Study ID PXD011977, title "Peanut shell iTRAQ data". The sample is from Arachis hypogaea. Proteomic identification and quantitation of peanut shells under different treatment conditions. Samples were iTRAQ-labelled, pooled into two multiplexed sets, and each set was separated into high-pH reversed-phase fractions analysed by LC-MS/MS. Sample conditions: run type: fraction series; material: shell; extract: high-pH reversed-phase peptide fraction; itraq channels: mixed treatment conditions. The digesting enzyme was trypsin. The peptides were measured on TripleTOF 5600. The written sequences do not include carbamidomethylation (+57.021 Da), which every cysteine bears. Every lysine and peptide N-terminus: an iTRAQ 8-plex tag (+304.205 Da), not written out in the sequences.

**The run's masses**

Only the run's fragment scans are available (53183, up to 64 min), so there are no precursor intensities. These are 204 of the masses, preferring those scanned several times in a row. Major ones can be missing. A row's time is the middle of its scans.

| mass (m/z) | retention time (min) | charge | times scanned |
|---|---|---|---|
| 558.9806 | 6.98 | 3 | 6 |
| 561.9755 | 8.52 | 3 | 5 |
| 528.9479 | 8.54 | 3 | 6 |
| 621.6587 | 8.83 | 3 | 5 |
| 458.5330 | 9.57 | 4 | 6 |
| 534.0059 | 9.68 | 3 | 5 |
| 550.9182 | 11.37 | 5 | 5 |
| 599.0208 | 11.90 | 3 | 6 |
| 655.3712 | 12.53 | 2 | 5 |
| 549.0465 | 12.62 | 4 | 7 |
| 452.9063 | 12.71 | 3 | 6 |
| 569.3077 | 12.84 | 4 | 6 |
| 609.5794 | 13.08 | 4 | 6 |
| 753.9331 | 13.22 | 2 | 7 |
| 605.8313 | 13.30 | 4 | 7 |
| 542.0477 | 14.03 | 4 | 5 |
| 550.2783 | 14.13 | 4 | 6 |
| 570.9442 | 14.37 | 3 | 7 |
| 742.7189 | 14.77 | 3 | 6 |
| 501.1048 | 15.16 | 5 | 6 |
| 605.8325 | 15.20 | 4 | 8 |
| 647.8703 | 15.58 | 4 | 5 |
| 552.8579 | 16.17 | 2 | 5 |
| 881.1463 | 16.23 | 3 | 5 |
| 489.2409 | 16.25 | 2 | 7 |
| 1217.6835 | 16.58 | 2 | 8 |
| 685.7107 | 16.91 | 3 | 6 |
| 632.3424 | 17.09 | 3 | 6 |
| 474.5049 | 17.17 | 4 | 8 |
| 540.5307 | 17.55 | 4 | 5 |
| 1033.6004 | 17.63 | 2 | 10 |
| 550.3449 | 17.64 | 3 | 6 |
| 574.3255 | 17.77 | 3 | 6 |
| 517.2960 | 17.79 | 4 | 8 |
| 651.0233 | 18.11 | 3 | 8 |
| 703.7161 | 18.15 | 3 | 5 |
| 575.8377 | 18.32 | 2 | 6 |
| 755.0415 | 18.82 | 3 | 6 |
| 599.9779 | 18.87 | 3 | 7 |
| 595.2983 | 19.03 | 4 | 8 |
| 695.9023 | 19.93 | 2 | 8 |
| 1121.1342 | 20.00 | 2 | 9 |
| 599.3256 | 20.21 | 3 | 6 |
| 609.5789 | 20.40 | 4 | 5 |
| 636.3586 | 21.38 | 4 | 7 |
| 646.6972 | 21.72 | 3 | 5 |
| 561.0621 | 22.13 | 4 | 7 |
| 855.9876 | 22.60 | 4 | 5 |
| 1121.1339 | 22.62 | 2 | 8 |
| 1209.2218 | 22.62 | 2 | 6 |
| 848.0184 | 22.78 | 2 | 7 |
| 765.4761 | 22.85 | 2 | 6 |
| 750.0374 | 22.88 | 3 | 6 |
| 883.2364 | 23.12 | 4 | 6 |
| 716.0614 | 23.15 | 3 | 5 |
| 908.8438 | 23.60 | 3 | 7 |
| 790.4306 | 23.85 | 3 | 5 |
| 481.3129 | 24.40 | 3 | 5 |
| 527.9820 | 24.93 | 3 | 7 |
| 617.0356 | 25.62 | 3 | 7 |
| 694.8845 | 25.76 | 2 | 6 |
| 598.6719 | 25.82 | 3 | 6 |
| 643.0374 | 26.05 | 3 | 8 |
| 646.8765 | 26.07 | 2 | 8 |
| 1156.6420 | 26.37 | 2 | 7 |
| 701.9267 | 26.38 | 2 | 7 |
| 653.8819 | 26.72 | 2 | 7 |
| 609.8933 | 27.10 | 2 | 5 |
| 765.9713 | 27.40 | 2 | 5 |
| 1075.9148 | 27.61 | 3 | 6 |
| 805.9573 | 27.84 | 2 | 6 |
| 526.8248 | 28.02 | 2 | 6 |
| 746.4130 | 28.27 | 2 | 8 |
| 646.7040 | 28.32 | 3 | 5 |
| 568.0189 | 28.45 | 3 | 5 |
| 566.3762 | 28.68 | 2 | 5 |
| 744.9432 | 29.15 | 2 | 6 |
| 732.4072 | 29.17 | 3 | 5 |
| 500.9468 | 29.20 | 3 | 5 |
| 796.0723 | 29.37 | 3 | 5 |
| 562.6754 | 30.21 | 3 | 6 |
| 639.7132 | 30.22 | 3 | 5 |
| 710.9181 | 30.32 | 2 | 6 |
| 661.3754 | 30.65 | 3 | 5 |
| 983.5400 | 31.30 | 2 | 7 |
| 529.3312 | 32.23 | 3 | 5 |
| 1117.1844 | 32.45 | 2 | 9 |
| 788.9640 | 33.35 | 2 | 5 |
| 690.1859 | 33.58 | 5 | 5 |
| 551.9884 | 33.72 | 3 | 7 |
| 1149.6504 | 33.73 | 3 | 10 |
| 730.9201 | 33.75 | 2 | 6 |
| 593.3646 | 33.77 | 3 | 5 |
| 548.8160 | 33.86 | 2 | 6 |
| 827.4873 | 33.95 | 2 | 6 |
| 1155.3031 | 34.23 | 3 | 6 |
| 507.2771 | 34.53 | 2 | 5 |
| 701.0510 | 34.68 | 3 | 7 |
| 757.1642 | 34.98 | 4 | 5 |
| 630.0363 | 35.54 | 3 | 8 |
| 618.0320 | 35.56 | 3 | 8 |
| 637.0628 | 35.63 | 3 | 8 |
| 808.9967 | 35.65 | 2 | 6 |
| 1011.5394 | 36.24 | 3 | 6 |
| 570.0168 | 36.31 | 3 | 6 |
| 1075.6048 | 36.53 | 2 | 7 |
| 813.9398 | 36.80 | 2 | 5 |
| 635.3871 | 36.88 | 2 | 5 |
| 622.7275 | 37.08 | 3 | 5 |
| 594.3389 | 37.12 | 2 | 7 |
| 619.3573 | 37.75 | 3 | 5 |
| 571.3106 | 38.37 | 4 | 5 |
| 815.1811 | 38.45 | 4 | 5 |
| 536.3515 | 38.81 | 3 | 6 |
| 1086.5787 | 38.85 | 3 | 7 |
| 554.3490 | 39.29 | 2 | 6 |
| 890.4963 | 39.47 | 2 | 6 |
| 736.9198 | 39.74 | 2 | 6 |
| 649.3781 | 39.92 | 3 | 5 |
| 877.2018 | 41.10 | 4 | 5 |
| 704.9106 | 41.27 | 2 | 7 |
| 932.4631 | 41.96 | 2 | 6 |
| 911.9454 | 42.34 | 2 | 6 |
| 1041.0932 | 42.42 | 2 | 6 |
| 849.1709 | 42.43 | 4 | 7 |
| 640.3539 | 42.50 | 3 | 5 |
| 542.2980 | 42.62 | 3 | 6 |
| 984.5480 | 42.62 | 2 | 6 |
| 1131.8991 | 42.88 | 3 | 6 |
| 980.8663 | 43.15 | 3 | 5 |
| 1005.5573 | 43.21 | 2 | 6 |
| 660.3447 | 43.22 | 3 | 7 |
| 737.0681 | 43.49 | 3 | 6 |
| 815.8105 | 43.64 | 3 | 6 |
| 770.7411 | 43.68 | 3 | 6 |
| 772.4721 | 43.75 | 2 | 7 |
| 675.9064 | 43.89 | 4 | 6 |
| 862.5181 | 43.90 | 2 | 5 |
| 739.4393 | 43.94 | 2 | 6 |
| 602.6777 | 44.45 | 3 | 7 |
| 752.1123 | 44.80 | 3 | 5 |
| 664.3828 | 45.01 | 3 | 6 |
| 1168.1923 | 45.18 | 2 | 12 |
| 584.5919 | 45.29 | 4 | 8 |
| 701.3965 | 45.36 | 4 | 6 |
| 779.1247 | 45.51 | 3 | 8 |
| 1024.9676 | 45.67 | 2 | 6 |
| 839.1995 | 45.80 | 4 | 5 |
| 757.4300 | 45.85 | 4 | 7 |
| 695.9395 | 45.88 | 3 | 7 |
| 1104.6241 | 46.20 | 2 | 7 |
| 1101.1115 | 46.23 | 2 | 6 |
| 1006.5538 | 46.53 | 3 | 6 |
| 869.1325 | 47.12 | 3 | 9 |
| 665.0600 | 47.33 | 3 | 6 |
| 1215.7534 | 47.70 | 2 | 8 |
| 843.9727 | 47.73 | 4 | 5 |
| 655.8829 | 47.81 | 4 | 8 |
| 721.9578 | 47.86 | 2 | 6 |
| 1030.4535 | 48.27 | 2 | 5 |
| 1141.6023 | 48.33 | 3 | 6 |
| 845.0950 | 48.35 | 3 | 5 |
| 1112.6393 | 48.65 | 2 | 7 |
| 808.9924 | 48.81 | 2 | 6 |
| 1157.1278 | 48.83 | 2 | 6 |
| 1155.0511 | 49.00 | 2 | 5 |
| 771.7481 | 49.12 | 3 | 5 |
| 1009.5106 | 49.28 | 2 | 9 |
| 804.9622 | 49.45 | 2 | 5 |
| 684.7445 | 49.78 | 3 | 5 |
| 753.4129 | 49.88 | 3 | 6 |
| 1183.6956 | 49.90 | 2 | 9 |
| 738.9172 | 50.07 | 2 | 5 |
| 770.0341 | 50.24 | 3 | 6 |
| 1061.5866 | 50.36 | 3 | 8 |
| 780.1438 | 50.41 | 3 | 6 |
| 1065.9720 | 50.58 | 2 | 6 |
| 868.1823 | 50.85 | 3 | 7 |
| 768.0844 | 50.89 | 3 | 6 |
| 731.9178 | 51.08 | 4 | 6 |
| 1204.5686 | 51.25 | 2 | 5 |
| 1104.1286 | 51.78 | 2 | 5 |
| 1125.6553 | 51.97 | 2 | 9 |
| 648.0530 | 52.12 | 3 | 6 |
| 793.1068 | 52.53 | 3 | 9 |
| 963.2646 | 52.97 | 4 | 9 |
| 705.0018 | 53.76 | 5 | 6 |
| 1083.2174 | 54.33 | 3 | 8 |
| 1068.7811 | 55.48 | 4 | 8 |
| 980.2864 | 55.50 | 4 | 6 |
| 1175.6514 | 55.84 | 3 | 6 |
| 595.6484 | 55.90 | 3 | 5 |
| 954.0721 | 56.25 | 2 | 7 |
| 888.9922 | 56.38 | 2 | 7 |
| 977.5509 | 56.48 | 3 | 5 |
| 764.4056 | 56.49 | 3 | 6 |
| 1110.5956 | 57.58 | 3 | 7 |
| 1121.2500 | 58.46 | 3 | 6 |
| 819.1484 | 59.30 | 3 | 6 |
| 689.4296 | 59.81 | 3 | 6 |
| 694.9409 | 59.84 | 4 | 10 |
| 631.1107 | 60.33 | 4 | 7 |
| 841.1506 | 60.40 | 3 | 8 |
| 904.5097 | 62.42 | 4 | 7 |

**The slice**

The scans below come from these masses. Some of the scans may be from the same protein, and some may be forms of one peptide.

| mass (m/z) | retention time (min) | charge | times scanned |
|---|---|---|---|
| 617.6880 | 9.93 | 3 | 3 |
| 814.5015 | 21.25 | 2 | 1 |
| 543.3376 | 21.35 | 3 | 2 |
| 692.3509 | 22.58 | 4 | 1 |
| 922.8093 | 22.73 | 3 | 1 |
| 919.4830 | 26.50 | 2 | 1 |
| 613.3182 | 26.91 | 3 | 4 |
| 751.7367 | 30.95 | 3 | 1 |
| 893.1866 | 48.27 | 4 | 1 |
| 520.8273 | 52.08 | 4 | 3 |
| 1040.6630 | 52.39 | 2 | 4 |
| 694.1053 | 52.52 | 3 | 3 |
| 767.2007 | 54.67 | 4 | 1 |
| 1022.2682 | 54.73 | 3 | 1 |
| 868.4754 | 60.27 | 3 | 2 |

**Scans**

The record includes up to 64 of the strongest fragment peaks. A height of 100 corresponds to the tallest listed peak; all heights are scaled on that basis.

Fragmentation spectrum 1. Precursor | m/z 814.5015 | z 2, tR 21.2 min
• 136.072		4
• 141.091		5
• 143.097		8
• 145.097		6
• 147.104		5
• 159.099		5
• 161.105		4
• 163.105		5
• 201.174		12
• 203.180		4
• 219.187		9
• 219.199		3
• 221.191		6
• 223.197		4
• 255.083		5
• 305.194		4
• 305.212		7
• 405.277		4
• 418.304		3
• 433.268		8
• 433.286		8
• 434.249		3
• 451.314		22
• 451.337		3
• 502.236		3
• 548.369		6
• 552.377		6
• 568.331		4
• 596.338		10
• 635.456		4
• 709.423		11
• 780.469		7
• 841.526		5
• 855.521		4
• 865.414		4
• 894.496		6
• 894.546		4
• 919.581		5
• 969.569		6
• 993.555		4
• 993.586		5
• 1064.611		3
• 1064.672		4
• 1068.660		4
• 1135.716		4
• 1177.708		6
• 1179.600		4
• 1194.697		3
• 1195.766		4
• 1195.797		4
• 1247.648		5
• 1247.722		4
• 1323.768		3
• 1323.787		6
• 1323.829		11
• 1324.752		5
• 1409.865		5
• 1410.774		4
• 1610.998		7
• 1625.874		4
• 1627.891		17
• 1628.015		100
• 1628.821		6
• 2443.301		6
Ranking:
1. QYLANVALK (prob. 0.99)
From: Protein argonaute (Ahy_A05g022602, A0A445D151)
Peak assignments:
305.21  cleaved tag
405.28  a1
433.27  b1
451.31  y1
568.33  a2
596.34  b2
709.42  b3
780.47  b4
894.50  b5
919.58  y6
993.56  b6
1064.61  b7
1177.71  b8

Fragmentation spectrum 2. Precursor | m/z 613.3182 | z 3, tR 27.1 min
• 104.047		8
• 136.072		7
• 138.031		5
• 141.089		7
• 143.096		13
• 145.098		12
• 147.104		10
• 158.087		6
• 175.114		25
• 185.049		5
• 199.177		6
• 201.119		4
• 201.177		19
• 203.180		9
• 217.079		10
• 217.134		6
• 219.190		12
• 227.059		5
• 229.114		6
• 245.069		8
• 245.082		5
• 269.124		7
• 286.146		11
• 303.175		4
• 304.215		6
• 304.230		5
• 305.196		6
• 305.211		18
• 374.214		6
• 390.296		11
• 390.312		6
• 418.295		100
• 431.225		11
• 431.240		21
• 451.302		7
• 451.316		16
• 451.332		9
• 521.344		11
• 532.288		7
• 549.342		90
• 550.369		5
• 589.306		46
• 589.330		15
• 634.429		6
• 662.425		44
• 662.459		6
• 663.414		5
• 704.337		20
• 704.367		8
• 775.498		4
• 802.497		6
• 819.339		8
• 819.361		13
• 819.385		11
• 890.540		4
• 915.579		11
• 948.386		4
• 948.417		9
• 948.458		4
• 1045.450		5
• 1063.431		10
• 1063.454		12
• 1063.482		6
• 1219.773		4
Ranking:
1. IMLIDEDDGTGAQR (prob. 0.99)
From: Protein argonaute (Ahy_A05g022602, A0A445D151)
Peak assignments:
286.15  y2-NH3
303.18  y2
305.21  cleaved tag
374.21  y3
390.30  a1
418.30  b1
431.24  y4
521.34  a2
532.29  y5
549.34  b2
589.31  y6
634.43  a3
662.43  b3
704.34  y7
775.50  b4
819.36  y8
890.54  b5
948.39  y9
1063.43  y10

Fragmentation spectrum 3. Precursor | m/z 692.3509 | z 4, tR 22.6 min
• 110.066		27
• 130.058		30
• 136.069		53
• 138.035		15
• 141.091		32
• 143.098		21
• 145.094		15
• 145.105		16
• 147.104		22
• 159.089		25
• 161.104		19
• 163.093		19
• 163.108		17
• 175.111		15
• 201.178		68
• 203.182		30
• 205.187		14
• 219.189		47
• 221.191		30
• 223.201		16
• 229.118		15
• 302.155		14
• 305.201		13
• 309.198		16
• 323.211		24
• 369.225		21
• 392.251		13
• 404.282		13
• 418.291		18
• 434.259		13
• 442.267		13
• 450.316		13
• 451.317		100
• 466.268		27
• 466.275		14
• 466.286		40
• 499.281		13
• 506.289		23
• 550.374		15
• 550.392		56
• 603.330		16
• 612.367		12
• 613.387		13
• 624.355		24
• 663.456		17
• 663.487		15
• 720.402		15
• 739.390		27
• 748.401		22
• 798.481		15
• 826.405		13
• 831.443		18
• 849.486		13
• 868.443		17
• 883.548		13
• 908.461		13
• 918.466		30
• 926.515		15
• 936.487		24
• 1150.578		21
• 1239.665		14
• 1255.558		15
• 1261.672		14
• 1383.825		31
Ranking:
1. SNNQTSVDWSETDDGYIVK (prob. 0.90)
From: SHSP domain-containing protein (Ahy_B08g093129, A0A444Y5B8)
Peak assignments:
159.09  imm(W)
392.25  b1
451.32  y1
506.29  b2
550.39  y2
663.49  y3
720.40  a4
748.40  b4
831.44  b5-H2O
883.55  y5
918.47  b6-H2O
936.49  b6
1150.58  b8

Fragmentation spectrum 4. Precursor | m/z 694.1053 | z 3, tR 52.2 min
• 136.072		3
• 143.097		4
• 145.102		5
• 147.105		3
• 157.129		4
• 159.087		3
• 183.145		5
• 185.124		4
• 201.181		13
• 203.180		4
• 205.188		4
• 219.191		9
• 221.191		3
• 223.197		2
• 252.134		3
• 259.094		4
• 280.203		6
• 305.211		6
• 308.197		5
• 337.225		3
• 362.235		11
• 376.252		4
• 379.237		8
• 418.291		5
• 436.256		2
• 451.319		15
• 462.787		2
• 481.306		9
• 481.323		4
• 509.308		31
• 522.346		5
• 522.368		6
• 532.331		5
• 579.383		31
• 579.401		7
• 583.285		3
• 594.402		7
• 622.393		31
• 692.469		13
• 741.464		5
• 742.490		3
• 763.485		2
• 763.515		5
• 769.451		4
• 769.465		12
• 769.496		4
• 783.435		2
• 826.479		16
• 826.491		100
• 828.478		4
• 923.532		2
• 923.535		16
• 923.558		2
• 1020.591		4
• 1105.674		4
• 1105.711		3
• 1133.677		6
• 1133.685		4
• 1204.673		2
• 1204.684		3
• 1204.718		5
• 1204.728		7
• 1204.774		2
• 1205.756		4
Ranking:
1. GFIFGPPIALAIGAK (prob. 0.99)
From: adenine phosphoribosyltransferase (Ahy_B08g090354, A0A444Y023)
Peak assignments:
252.13  int. GPP
308.20  int. PPI
362.24  b1
379.24  int. PPIA
451.32  y1
481.31  a2
509.31  b2
522.35  y2
579.38  y3
594.40  a3
622.39  b3
692.47  y4
741.46  a4
763.49  y5
769.45  b4
826.48  b5
923.53  b6
1020.59  b7
1105.67  a8
1133.68  b8
1204.72  b9

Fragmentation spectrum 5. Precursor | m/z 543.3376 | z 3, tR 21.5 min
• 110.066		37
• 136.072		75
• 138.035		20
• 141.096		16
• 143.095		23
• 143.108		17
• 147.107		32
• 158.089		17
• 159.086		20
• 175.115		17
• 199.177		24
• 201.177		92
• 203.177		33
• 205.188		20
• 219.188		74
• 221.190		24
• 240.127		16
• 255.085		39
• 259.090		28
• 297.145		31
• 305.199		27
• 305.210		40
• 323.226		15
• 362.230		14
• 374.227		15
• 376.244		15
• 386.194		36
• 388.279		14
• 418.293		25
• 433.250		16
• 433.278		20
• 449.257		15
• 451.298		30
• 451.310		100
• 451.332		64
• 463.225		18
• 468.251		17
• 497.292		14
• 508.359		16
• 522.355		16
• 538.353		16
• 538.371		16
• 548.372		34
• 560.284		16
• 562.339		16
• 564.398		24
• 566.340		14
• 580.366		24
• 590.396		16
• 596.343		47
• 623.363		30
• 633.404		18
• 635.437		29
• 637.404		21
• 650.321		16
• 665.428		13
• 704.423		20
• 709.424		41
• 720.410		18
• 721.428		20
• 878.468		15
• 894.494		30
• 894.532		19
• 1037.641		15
Same neutral mass as scan 1, in a different charge state and at about the same time. Shared peaks include that scan's b1, b2, b3, b5 and y1.
Ranking:
1. QYLANVALK (prob. 0.99)
From: Protein argonaute (Ahy_A05g022602, A0A445D151)
Peak assignments:
305.21  cleaved tag
433.28  b1
451.31  y1
564.40  y2
596.34  b2
635.44  y3
709.42  b3
894.49  b5

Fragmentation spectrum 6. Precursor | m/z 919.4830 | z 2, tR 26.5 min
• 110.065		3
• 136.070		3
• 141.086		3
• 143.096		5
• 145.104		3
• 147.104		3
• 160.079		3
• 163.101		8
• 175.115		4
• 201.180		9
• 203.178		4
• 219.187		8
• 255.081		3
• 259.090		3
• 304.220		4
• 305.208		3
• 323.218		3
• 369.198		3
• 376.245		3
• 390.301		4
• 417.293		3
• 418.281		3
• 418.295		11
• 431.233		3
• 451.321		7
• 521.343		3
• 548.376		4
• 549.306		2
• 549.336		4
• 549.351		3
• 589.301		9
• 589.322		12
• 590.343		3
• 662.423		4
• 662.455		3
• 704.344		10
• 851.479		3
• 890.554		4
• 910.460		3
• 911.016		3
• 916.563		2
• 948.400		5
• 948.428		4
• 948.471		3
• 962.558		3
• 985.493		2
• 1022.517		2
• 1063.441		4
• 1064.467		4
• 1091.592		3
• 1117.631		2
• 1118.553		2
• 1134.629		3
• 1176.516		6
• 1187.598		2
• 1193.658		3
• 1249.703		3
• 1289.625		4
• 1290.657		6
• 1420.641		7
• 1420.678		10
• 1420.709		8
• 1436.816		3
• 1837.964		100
The same neutral mass as scan 2, in a different charge state. Recurring here: scan 2's b1, b2, b3, y4, y6, y7, y9 and y10.
Ranking:
1. IMLIDEDDGTGAQR (prob. 0.99)
From: Protein argonaute (Ahy_A05g022602, A0A445D151)
Peak assignments:
390.30  a1
418.30  b1
431.23  y4
521.34  a2
549.34  b2
589.30  y6
662.42  b3
704.34  y7
910.46  prec-H2O(2+)
948.40  y9
1063.44  y10
1176.52  y11
1420.64  y13

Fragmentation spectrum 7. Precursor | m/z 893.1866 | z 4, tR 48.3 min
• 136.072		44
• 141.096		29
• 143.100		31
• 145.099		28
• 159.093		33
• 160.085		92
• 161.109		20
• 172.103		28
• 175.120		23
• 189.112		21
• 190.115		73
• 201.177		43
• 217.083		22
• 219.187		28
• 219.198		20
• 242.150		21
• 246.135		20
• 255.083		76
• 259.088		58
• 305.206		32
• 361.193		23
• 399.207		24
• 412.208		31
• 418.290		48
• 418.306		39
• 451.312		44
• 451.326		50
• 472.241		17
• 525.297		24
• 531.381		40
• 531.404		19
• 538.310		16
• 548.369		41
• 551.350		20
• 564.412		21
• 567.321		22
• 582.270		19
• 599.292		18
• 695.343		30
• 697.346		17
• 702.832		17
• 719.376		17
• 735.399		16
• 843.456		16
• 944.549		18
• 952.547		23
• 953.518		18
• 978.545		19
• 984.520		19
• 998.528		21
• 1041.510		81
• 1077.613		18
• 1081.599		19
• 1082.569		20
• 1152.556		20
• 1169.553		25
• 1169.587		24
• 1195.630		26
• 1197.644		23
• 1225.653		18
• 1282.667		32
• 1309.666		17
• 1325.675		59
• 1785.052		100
Ranking:
1. IIYEEEDELQENDSEFLQGGTMQYQTR (prob. 0.60)
From: Protein Ycf2 (ycf2, A0A158UT93), if the peptide is right
Peak assignments:
175.12  y1
418.29  b1
531.38  b2
695.34  y5
952.55  b5
1169.55  y10

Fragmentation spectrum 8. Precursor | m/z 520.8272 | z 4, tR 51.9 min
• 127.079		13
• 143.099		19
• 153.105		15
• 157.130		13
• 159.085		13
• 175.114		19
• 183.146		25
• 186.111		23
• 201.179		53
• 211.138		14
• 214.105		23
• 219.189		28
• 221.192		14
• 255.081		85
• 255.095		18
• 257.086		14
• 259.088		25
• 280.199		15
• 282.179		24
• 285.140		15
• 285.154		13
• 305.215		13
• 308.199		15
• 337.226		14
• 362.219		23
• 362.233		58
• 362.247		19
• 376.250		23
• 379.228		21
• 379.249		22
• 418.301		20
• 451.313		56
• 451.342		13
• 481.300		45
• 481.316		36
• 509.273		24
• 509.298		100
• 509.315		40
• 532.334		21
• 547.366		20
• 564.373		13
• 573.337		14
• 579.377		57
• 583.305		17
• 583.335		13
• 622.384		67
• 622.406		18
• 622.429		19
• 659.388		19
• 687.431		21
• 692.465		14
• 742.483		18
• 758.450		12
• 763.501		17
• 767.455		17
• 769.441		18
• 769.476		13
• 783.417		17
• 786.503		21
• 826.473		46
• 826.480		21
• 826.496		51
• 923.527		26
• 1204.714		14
The same neutral mass as scan 4, at another charge and at about the same time. Shared peaks include that scan's b4, b5, b6, b9, y1, y3, y4 and y5.
Ranking:
1. GFIFGPPIALAIGAK (prob. 0.99)
From: adenine phosphoribosyltransferase (Ahy_B08g090354, A0A444Y023)
Peak assignments:
282.18  int. PIA
305.22  cleaved tag
308.20  int. PPI
362.23  b1
451.31  y1
481.30  a2
509.30  b2
579.38  y3
622.38  b3
692.47  y4
763.50  y5
769.44  b4
786.50  y13(2+)
826.48  b5
923.53  b6
1204.71  b9

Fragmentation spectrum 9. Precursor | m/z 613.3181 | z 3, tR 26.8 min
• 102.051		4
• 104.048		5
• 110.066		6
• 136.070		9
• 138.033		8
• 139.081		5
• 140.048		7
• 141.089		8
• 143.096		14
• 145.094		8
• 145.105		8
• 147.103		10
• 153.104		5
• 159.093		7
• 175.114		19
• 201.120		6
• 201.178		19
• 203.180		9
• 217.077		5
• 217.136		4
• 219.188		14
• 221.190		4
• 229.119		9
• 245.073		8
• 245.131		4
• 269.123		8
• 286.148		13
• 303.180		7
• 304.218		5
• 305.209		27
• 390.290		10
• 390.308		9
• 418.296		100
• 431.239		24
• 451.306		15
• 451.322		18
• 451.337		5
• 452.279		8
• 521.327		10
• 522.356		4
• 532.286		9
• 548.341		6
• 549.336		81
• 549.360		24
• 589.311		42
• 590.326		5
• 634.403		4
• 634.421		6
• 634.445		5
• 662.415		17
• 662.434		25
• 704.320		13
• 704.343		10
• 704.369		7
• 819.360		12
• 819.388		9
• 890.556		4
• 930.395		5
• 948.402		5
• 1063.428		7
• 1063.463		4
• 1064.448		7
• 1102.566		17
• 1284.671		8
Same precursor as scan 2 and at about the same time. Shared peaks include that scan's y2, y4, y5, y6, y7, y8, y9 and y10.
Ranking:
1. IMLIDEDDGTGAQR (prob. 0.99)
From: Protein argonaute (Ahy_A05g022602, A0A445D151)
Peak assignments:
217.14  int. ML-CO
229.12  int. ID
245.13  int. ML
286.15  y2-NH3
303.18  y2
390.31  a1
418.30  b1
431.24  y4
532.29  y5
549.34  b2
589.31  y6
634.42  a3
662.42  b3
704.34  y7
819.36  y8
930.40  y9-H2O
948.40  y9
1063.43  y10

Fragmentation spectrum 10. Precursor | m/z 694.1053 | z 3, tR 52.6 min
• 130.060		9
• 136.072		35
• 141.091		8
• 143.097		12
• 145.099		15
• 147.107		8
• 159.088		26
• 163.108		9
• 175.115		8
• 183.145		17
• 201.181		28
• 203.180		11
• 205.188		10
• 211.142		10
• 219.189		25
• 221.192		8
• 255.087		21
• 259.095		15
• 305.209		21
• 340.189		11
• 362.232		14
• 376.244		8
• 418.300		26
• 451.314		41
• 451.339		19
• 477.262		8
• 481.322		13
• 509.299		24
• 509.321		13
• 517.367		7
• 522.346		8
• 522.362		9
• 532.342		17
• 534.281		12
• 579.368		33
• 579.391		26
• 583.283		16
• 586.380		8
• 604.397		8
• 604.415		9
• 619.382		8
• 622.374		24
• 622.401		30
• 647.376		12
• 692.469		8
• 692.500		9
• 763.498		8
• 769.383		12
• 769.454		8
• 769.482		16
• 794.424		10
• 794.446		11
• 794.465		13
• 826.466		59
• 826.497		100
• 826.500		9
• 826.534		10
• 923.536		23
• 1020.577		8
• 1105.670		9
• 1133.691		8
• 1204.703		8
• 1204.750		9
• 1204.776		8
Same precursor as scan 4 and at about the same time. The peaks in common include that scan's b4, b5, b6, b7, b9, y1, y4 and y5.
Ranking:
1. GFIFGPPIALAIGAK (prob. 0.99)
From: adenine phosphoribosyltransferase (Ahy_B08g090354, A0A444Y023)
Peak assignments:
362.23  b1
451.31  y1
509.30  b2
522.35  y8-NH3(2+)
522.36  y2
579.37  y3
579.39  y9(2+)
692.47  y4
763.50  y5
769.45  b4
826.47  b5
923.54  b6
1020.58  b7
1204.70  b9

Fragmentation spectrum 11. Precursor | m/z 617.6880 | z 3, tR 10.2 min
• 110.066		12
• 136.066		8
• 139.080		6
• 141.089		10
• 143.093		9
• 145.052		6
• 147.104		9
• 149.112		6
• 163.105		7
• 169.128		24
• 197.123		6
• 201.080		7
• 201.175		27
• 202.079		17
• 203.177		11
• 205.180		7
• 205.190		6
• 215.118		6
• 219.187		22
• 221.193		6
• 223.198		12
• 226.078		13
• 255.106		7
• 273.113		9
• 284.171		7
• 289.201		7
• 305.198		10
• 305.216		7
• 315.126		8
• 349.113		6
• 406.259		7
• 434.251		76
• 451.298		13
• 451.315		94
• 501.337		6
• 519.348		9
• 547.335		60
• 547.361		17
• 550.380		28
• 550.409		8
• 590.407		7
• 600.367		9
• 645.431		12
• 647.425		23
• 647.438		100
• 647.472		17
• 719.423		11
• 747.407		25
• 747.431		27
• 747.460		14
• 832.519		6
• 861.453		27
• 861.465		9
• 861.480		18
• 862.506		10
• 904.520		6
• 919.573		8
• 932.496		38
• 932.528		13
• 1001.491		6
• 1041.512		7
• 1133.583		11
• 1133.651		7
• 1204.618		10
Ranking:
1. ELAENASGGAPVK (prob. 0.99)
From: UBC core domain-containing protein (Ahy_B05g079433, A0A444Z9T6)
Peak assignments:
406.26  a1
434.25  b1
451.32  y1
519.35  a2
547.34  b2
550.38  y2
600.37  b3-H2O
647.44  y3
719.42  a4
747.43  b4
832.52  y6
861.47  b5
932.50  b6
1133.58  b9
1204.62  b10

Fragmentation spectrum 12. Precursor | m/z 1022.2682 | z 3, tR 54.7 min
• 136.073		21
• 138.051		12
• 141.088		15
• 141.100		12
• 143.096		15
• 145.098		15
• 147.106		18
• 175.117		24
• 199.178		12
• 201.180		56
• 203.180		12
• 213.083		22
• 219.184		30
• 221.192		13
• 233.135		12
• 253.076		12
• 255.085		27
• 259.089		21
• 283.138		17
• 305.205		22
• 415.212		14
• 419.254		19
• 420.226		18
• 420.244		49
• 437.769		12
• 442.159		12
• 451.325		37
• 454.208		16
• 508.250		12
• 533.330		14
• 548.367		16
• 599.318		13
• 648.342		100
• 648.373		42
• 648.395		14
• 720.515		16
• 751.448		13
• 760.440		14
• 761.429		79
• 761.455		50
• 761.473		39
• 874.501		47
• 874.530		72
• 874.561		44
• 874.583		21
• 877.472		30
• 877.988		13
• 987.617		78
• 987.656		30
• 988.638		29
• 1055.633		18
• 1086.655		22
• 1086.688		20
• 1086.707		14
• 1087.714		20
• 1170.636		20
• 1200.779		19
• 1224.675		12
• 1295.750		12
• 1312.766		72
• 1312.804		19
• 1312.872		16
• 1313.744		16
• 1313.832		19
Ranking:
1. DLDLLIVILPDNNGSLYGDLKR (prob. 0.99)
From: Protein argonaute (Ahy_A05g022602, A0A445D151)
Peak assignments:
136.07  imm(Y)
175.12  y1
420.24  b1
437.77  y5-H2O(2+)
533.33  b2
648.34  b3
648.37  y9-NH3(2+)
720.52  y3
761.43  b4
874.53  b5
874.56  y5-H2O
987.62  b6
1055.63  y6
1086.66  b7
1295.75  y9-NH3
1312.77  y9
1312.87  b9

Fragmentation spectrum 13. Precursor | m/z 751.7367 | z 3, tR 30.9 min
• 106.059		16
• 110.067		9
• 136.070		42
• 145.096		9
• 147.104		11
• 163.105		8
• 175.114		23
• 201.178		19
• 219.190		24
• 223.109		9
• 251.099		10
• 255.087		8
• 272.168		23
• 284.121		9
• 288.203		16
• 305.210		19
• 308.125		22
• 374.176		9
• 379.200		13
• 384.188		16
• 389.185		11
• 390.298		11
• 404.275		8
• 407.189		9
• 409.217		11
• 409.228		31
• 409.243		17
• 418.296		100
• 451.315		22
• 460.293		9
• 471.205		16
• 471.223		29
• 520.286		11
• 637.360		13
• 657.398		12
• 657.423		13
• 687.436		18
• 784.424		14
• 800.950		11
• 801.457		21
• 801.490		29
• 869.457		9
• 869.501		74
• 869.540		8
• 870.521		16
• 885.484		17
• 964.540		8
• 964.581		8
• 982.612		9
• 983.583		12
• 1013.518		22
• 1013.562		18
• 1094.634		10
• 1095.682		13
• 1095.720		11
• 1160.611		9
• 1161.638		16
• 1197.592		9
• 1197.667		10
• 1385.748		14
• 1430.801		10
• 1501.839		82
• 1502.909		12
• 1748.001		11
Ranking:
1. IPTANYEFGATFIDHPR (prob. 0.99)
From: THO complex subunit 2 (Ahy_A03g010777, A0A445DNG8)
Peak assignments:
272.17  y2
305.21  cleaved tag
384.19  int. PTAN
390.30  a1
409.23  y3
418.30  b1
687.44  b4
784.42  y6
801.49  b5
964.54  b6
1013.52  y9

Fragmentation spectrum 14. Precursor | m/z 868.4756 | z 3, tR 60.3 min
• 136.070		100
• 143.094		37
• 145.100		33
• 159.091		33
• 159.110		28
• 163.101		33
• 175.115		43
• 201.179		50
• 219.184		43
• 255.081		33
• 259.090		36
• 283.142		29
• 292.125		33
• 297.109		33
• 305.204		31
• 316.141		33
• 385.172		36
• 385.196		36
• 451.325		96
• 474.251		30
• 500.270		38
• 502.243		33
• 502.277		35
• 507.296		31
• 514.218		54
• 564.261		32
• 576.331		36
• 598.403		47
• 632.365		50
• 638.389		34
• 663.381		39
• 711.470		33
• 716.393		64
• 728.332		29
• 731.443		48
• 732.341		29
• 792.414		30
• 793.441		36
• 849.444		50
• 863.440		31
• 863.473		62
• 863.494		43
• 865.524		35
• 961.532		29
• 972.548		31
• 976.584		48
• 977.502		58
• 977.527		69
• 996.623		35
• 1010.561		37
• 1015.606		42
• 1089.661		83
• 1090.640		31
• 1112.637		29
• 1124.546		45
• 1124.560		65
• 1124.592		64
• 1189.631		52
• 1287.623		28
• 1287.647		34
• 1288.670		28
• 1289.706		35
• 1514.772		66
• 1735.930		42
Ranking:
1. DGVSEGQFYQVLLFELDAIR (prob. 0.90)
From: Protein argonaute (Ahy_A05g022602, A0A445D151)
Peak assignments:
576.33  b3
716.39  y6
792.41  b5
849.44  b6
863.47  y7
977.50  b7
1124.55  b8
1287.62  b9
1514.77  b11

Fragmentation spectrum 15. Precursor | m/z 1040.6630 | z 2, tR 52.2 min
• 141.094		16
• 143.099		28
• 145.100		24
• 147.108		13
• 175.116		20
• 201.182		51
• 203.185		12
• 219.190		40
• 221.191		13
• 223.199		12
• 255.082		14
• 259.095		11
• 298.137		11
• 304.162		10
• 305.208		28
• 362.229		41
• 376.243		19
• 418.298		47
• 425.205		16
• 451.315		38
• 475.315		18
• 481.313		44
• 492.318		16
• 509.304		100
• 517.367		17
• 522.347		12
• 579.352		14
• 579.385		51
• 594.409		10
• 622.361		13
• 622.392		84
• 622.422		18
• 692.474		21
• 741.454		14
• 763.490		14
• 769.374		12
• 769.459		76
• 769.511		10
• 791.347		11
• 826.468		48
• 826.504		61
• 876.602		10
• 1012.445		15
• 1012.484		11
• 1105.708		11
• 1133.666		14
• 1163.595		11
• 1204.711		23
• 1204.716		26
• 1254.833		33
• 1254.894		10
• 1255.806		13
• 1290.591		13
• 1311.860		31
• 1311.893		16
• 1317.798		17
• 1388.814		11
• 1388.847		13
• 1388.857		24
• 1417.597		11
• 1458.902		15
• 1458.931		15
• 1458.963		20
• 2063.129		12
Same neutral mass as scan 4, at another charge and at about the same time. Recurring here: that scan's b5, b8, b9, y1, y2, y3, y4 and y5.
Ranking:
1. GFIFGPPIALAIGAK (prob. 0.99)
From: adenine phosphoribosyltransferase (Ahy_B08g090354, A0A444Y023)
Peak assignments:
362.23  b1
451.32  y1
481.31  a2
492.32  int. PPIAL
509.30  b2
522.35  y2
579.39  y3
622.39  b3
692.47  y4
763.49  y5
769.46  b4
826.47  b5
1133.67  b8
1204.71  b9
1254.83  y10
1317.80  b10
1388.81  b11
1458.90  y12

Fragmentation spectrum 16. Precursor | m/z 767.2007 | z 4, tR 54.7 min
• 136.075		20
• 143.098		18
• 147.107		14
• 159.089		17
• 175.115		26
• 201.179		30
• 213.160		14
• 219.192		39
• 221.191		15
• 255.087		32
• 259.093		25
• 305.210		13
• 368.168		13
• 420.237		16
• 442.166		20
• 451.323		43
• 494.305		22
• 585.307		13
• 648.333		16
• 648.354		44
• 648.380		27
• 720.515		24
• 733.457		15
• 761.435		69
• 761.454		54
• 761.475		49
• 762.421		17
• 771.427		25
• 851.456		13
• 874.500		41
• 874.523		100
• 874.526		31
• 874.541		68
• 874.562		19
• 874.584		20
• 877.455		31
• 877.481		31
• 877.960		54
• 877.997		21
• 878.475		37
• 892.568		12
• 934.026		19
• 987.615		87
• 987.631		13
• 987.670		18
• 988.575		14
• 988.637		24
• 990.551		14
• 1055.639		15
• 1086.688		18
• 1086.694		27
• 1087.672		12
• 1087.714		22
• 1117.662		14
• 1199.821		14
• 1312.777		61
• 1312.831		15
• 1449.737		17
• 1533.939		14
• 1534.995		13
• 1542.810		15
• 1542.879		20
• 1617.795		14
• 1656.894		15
Compared with scan 12, the neutral mass is about 0.99 Da heavier. Recurring here: scan 12's b1, b3, b4, b5, b6, y3, y6 and y9.
Ranking:
1. DLDLLIVILPDNN[Deamidated]GSLYGDLKR (prob. 0.90)
2. DLDLLIVILPDN[Deamidated]NGSLYGDLKR (prob. 0.05)
From: Protein argonaute (Ahy_A05g022602, A0A445D151)
Peak assignments under the best match:
136.08  imm(Y)
420.24  b1
585.31  y13(3+)
648.35  b3
648.38  y9-NH3(2+)
720.52  y3
761.44  b4
762.42  y11-H2O(2+)
771.43  y11(2+)
874.52  b5
874.54  y5-H2O
877.46  y13(2+)
877.96  y13(2+) isotope
892.57  y5
987.62  b6
990.55  y15(2+)
1055.64  y6
1086.69  b7
1312.78  y9
1312.83  b9
1656.89  y12

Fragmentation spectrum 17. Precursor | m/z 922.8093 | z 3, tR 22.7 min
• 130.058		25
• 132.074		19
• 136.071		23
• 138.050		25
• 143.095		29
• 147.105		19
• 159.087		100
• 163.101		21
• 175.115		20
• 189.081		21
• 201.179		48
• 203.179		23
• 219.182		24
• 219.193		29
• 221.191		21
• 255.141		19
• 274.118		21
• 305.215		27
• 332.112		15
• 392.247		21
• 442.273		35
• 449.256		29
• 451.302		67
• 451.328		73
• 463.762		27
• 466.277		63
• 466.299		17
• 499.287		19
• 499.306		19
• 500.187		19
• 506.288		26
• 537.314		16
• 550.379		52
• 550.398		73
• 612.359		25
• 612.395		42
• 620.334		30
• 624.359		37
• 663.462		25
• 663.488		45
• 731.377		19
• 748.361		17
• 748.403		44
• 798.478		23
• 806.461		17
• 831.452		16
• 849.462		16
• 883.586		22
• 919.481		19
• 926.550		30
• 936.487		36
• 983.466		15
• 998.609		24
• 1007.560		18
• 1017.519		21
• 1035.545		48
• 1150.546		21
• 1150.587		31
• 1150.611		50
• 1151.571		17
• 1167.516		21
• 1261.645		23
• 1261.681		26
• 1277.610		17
Same neutral mass as scan 3, in a different charge state and at about the same time. Recurring here: scan 3's b1, b2, b4, b6 and y2.
Ranking:
1. SNNQTSVDWSETDDGYIVK (prob. 0.99)
From: SHSP domain-containing protein (Ahy_B08g093129, A0A444Y5B8)
Peak assignments:
305.22  cleaved tag
332.11  int. TDD
392.25  b1
442.27  y5(2+)
506.29  b2
550.38  y2
620.33  b3
663.46  y3
731.38  b4-NH3
748.40  b4
936.49  b6
1017.52  b7-H2O
1035.55  b7
1150.55  b8

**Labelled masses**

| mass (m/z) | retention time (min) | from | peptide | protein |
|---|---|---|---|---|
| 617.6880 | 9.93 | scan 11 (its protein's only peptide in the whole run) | ELAENASGGAPVK | UBC core domain-containing protein (A0A444Z9T6) (rests on one peptide) |
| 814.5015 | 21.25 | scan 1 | QYLANVALK | Protein argonaute (A0A445D151) |
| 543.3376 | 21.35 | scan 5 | QYLANVALK | Protein argonaute (A0A445D151) |
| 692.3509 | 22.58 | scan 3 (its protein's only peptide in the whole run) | SNNQTSVDWSETDDGYIVK | SHSP domain-containing protein (A0A444Y5B8) (rests on one peptide) |
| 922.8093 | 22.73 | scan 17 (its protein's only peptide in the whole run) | SNNQTSVDWSETDDGYIVK | SHSP domain-containing protein (A0A444Y5B8) (rests on one peptide) |
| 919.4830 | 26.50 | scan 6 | IMLIDEDDGTGAQR | Protein argonaute (A0A445D151) |
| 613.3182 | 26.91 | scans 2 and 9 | IMLIDEDDGTGAQR | Protein argonaute (A0A445D151) |
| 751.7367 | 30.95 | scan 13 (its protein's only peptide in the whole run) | IPTANYEFGATFIDHPR | THO complex subunit 2 (A0A445DNG8) (rests on one peptide) |
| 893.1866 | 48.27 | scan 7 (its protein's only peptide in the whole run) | IIYEEEDELQENDSEFLQGGTMQYQTR (uncertain) | ycf2, if the peptide is right (rests on one peptide) |
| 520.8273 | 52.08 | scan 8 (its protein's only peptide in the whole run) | GFIFGPPIALAIGAK | adenine phosphoribosyltransferase (A0A444Y023) (rests on one peptide) |
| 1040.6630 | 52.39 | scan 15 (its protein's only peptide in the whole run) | GFIFGPPIALAIGAK | adenine phosphoribosyltransferase (A0A444Y023) (rests on one peptide) |
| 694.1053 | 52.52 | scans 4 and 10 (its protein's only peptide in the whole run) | GFIFGPPIALAIGAK | adenine phosphoribosyltransferase (A0A444Y023) (rests on one peptide) |
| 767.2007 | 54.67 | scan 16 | DLDLLIVILPDNN[Deamidated]GSLYGDLKR (site uncertain) | Protein argonaute (A0A445D151) |
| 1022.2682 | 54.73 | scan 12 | DLDLLIVILPDNNGSLYGDLKR | Protein argonaute (A0A445D151) |
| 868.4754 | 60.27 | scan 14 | DGVSEGQFYQVLLFELDAIR | Protein argonaute (A0A445D151) |

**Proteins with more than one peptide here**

- Scans 1, 2, 5, 6, 9, 12, 14 and 16: 4 peptides of Protein argonaute (Ahy_A05g022602, A0A445D151). These scans cover residues 279-292, 682-703, 727-735 and 855-874 of its 1057 residues.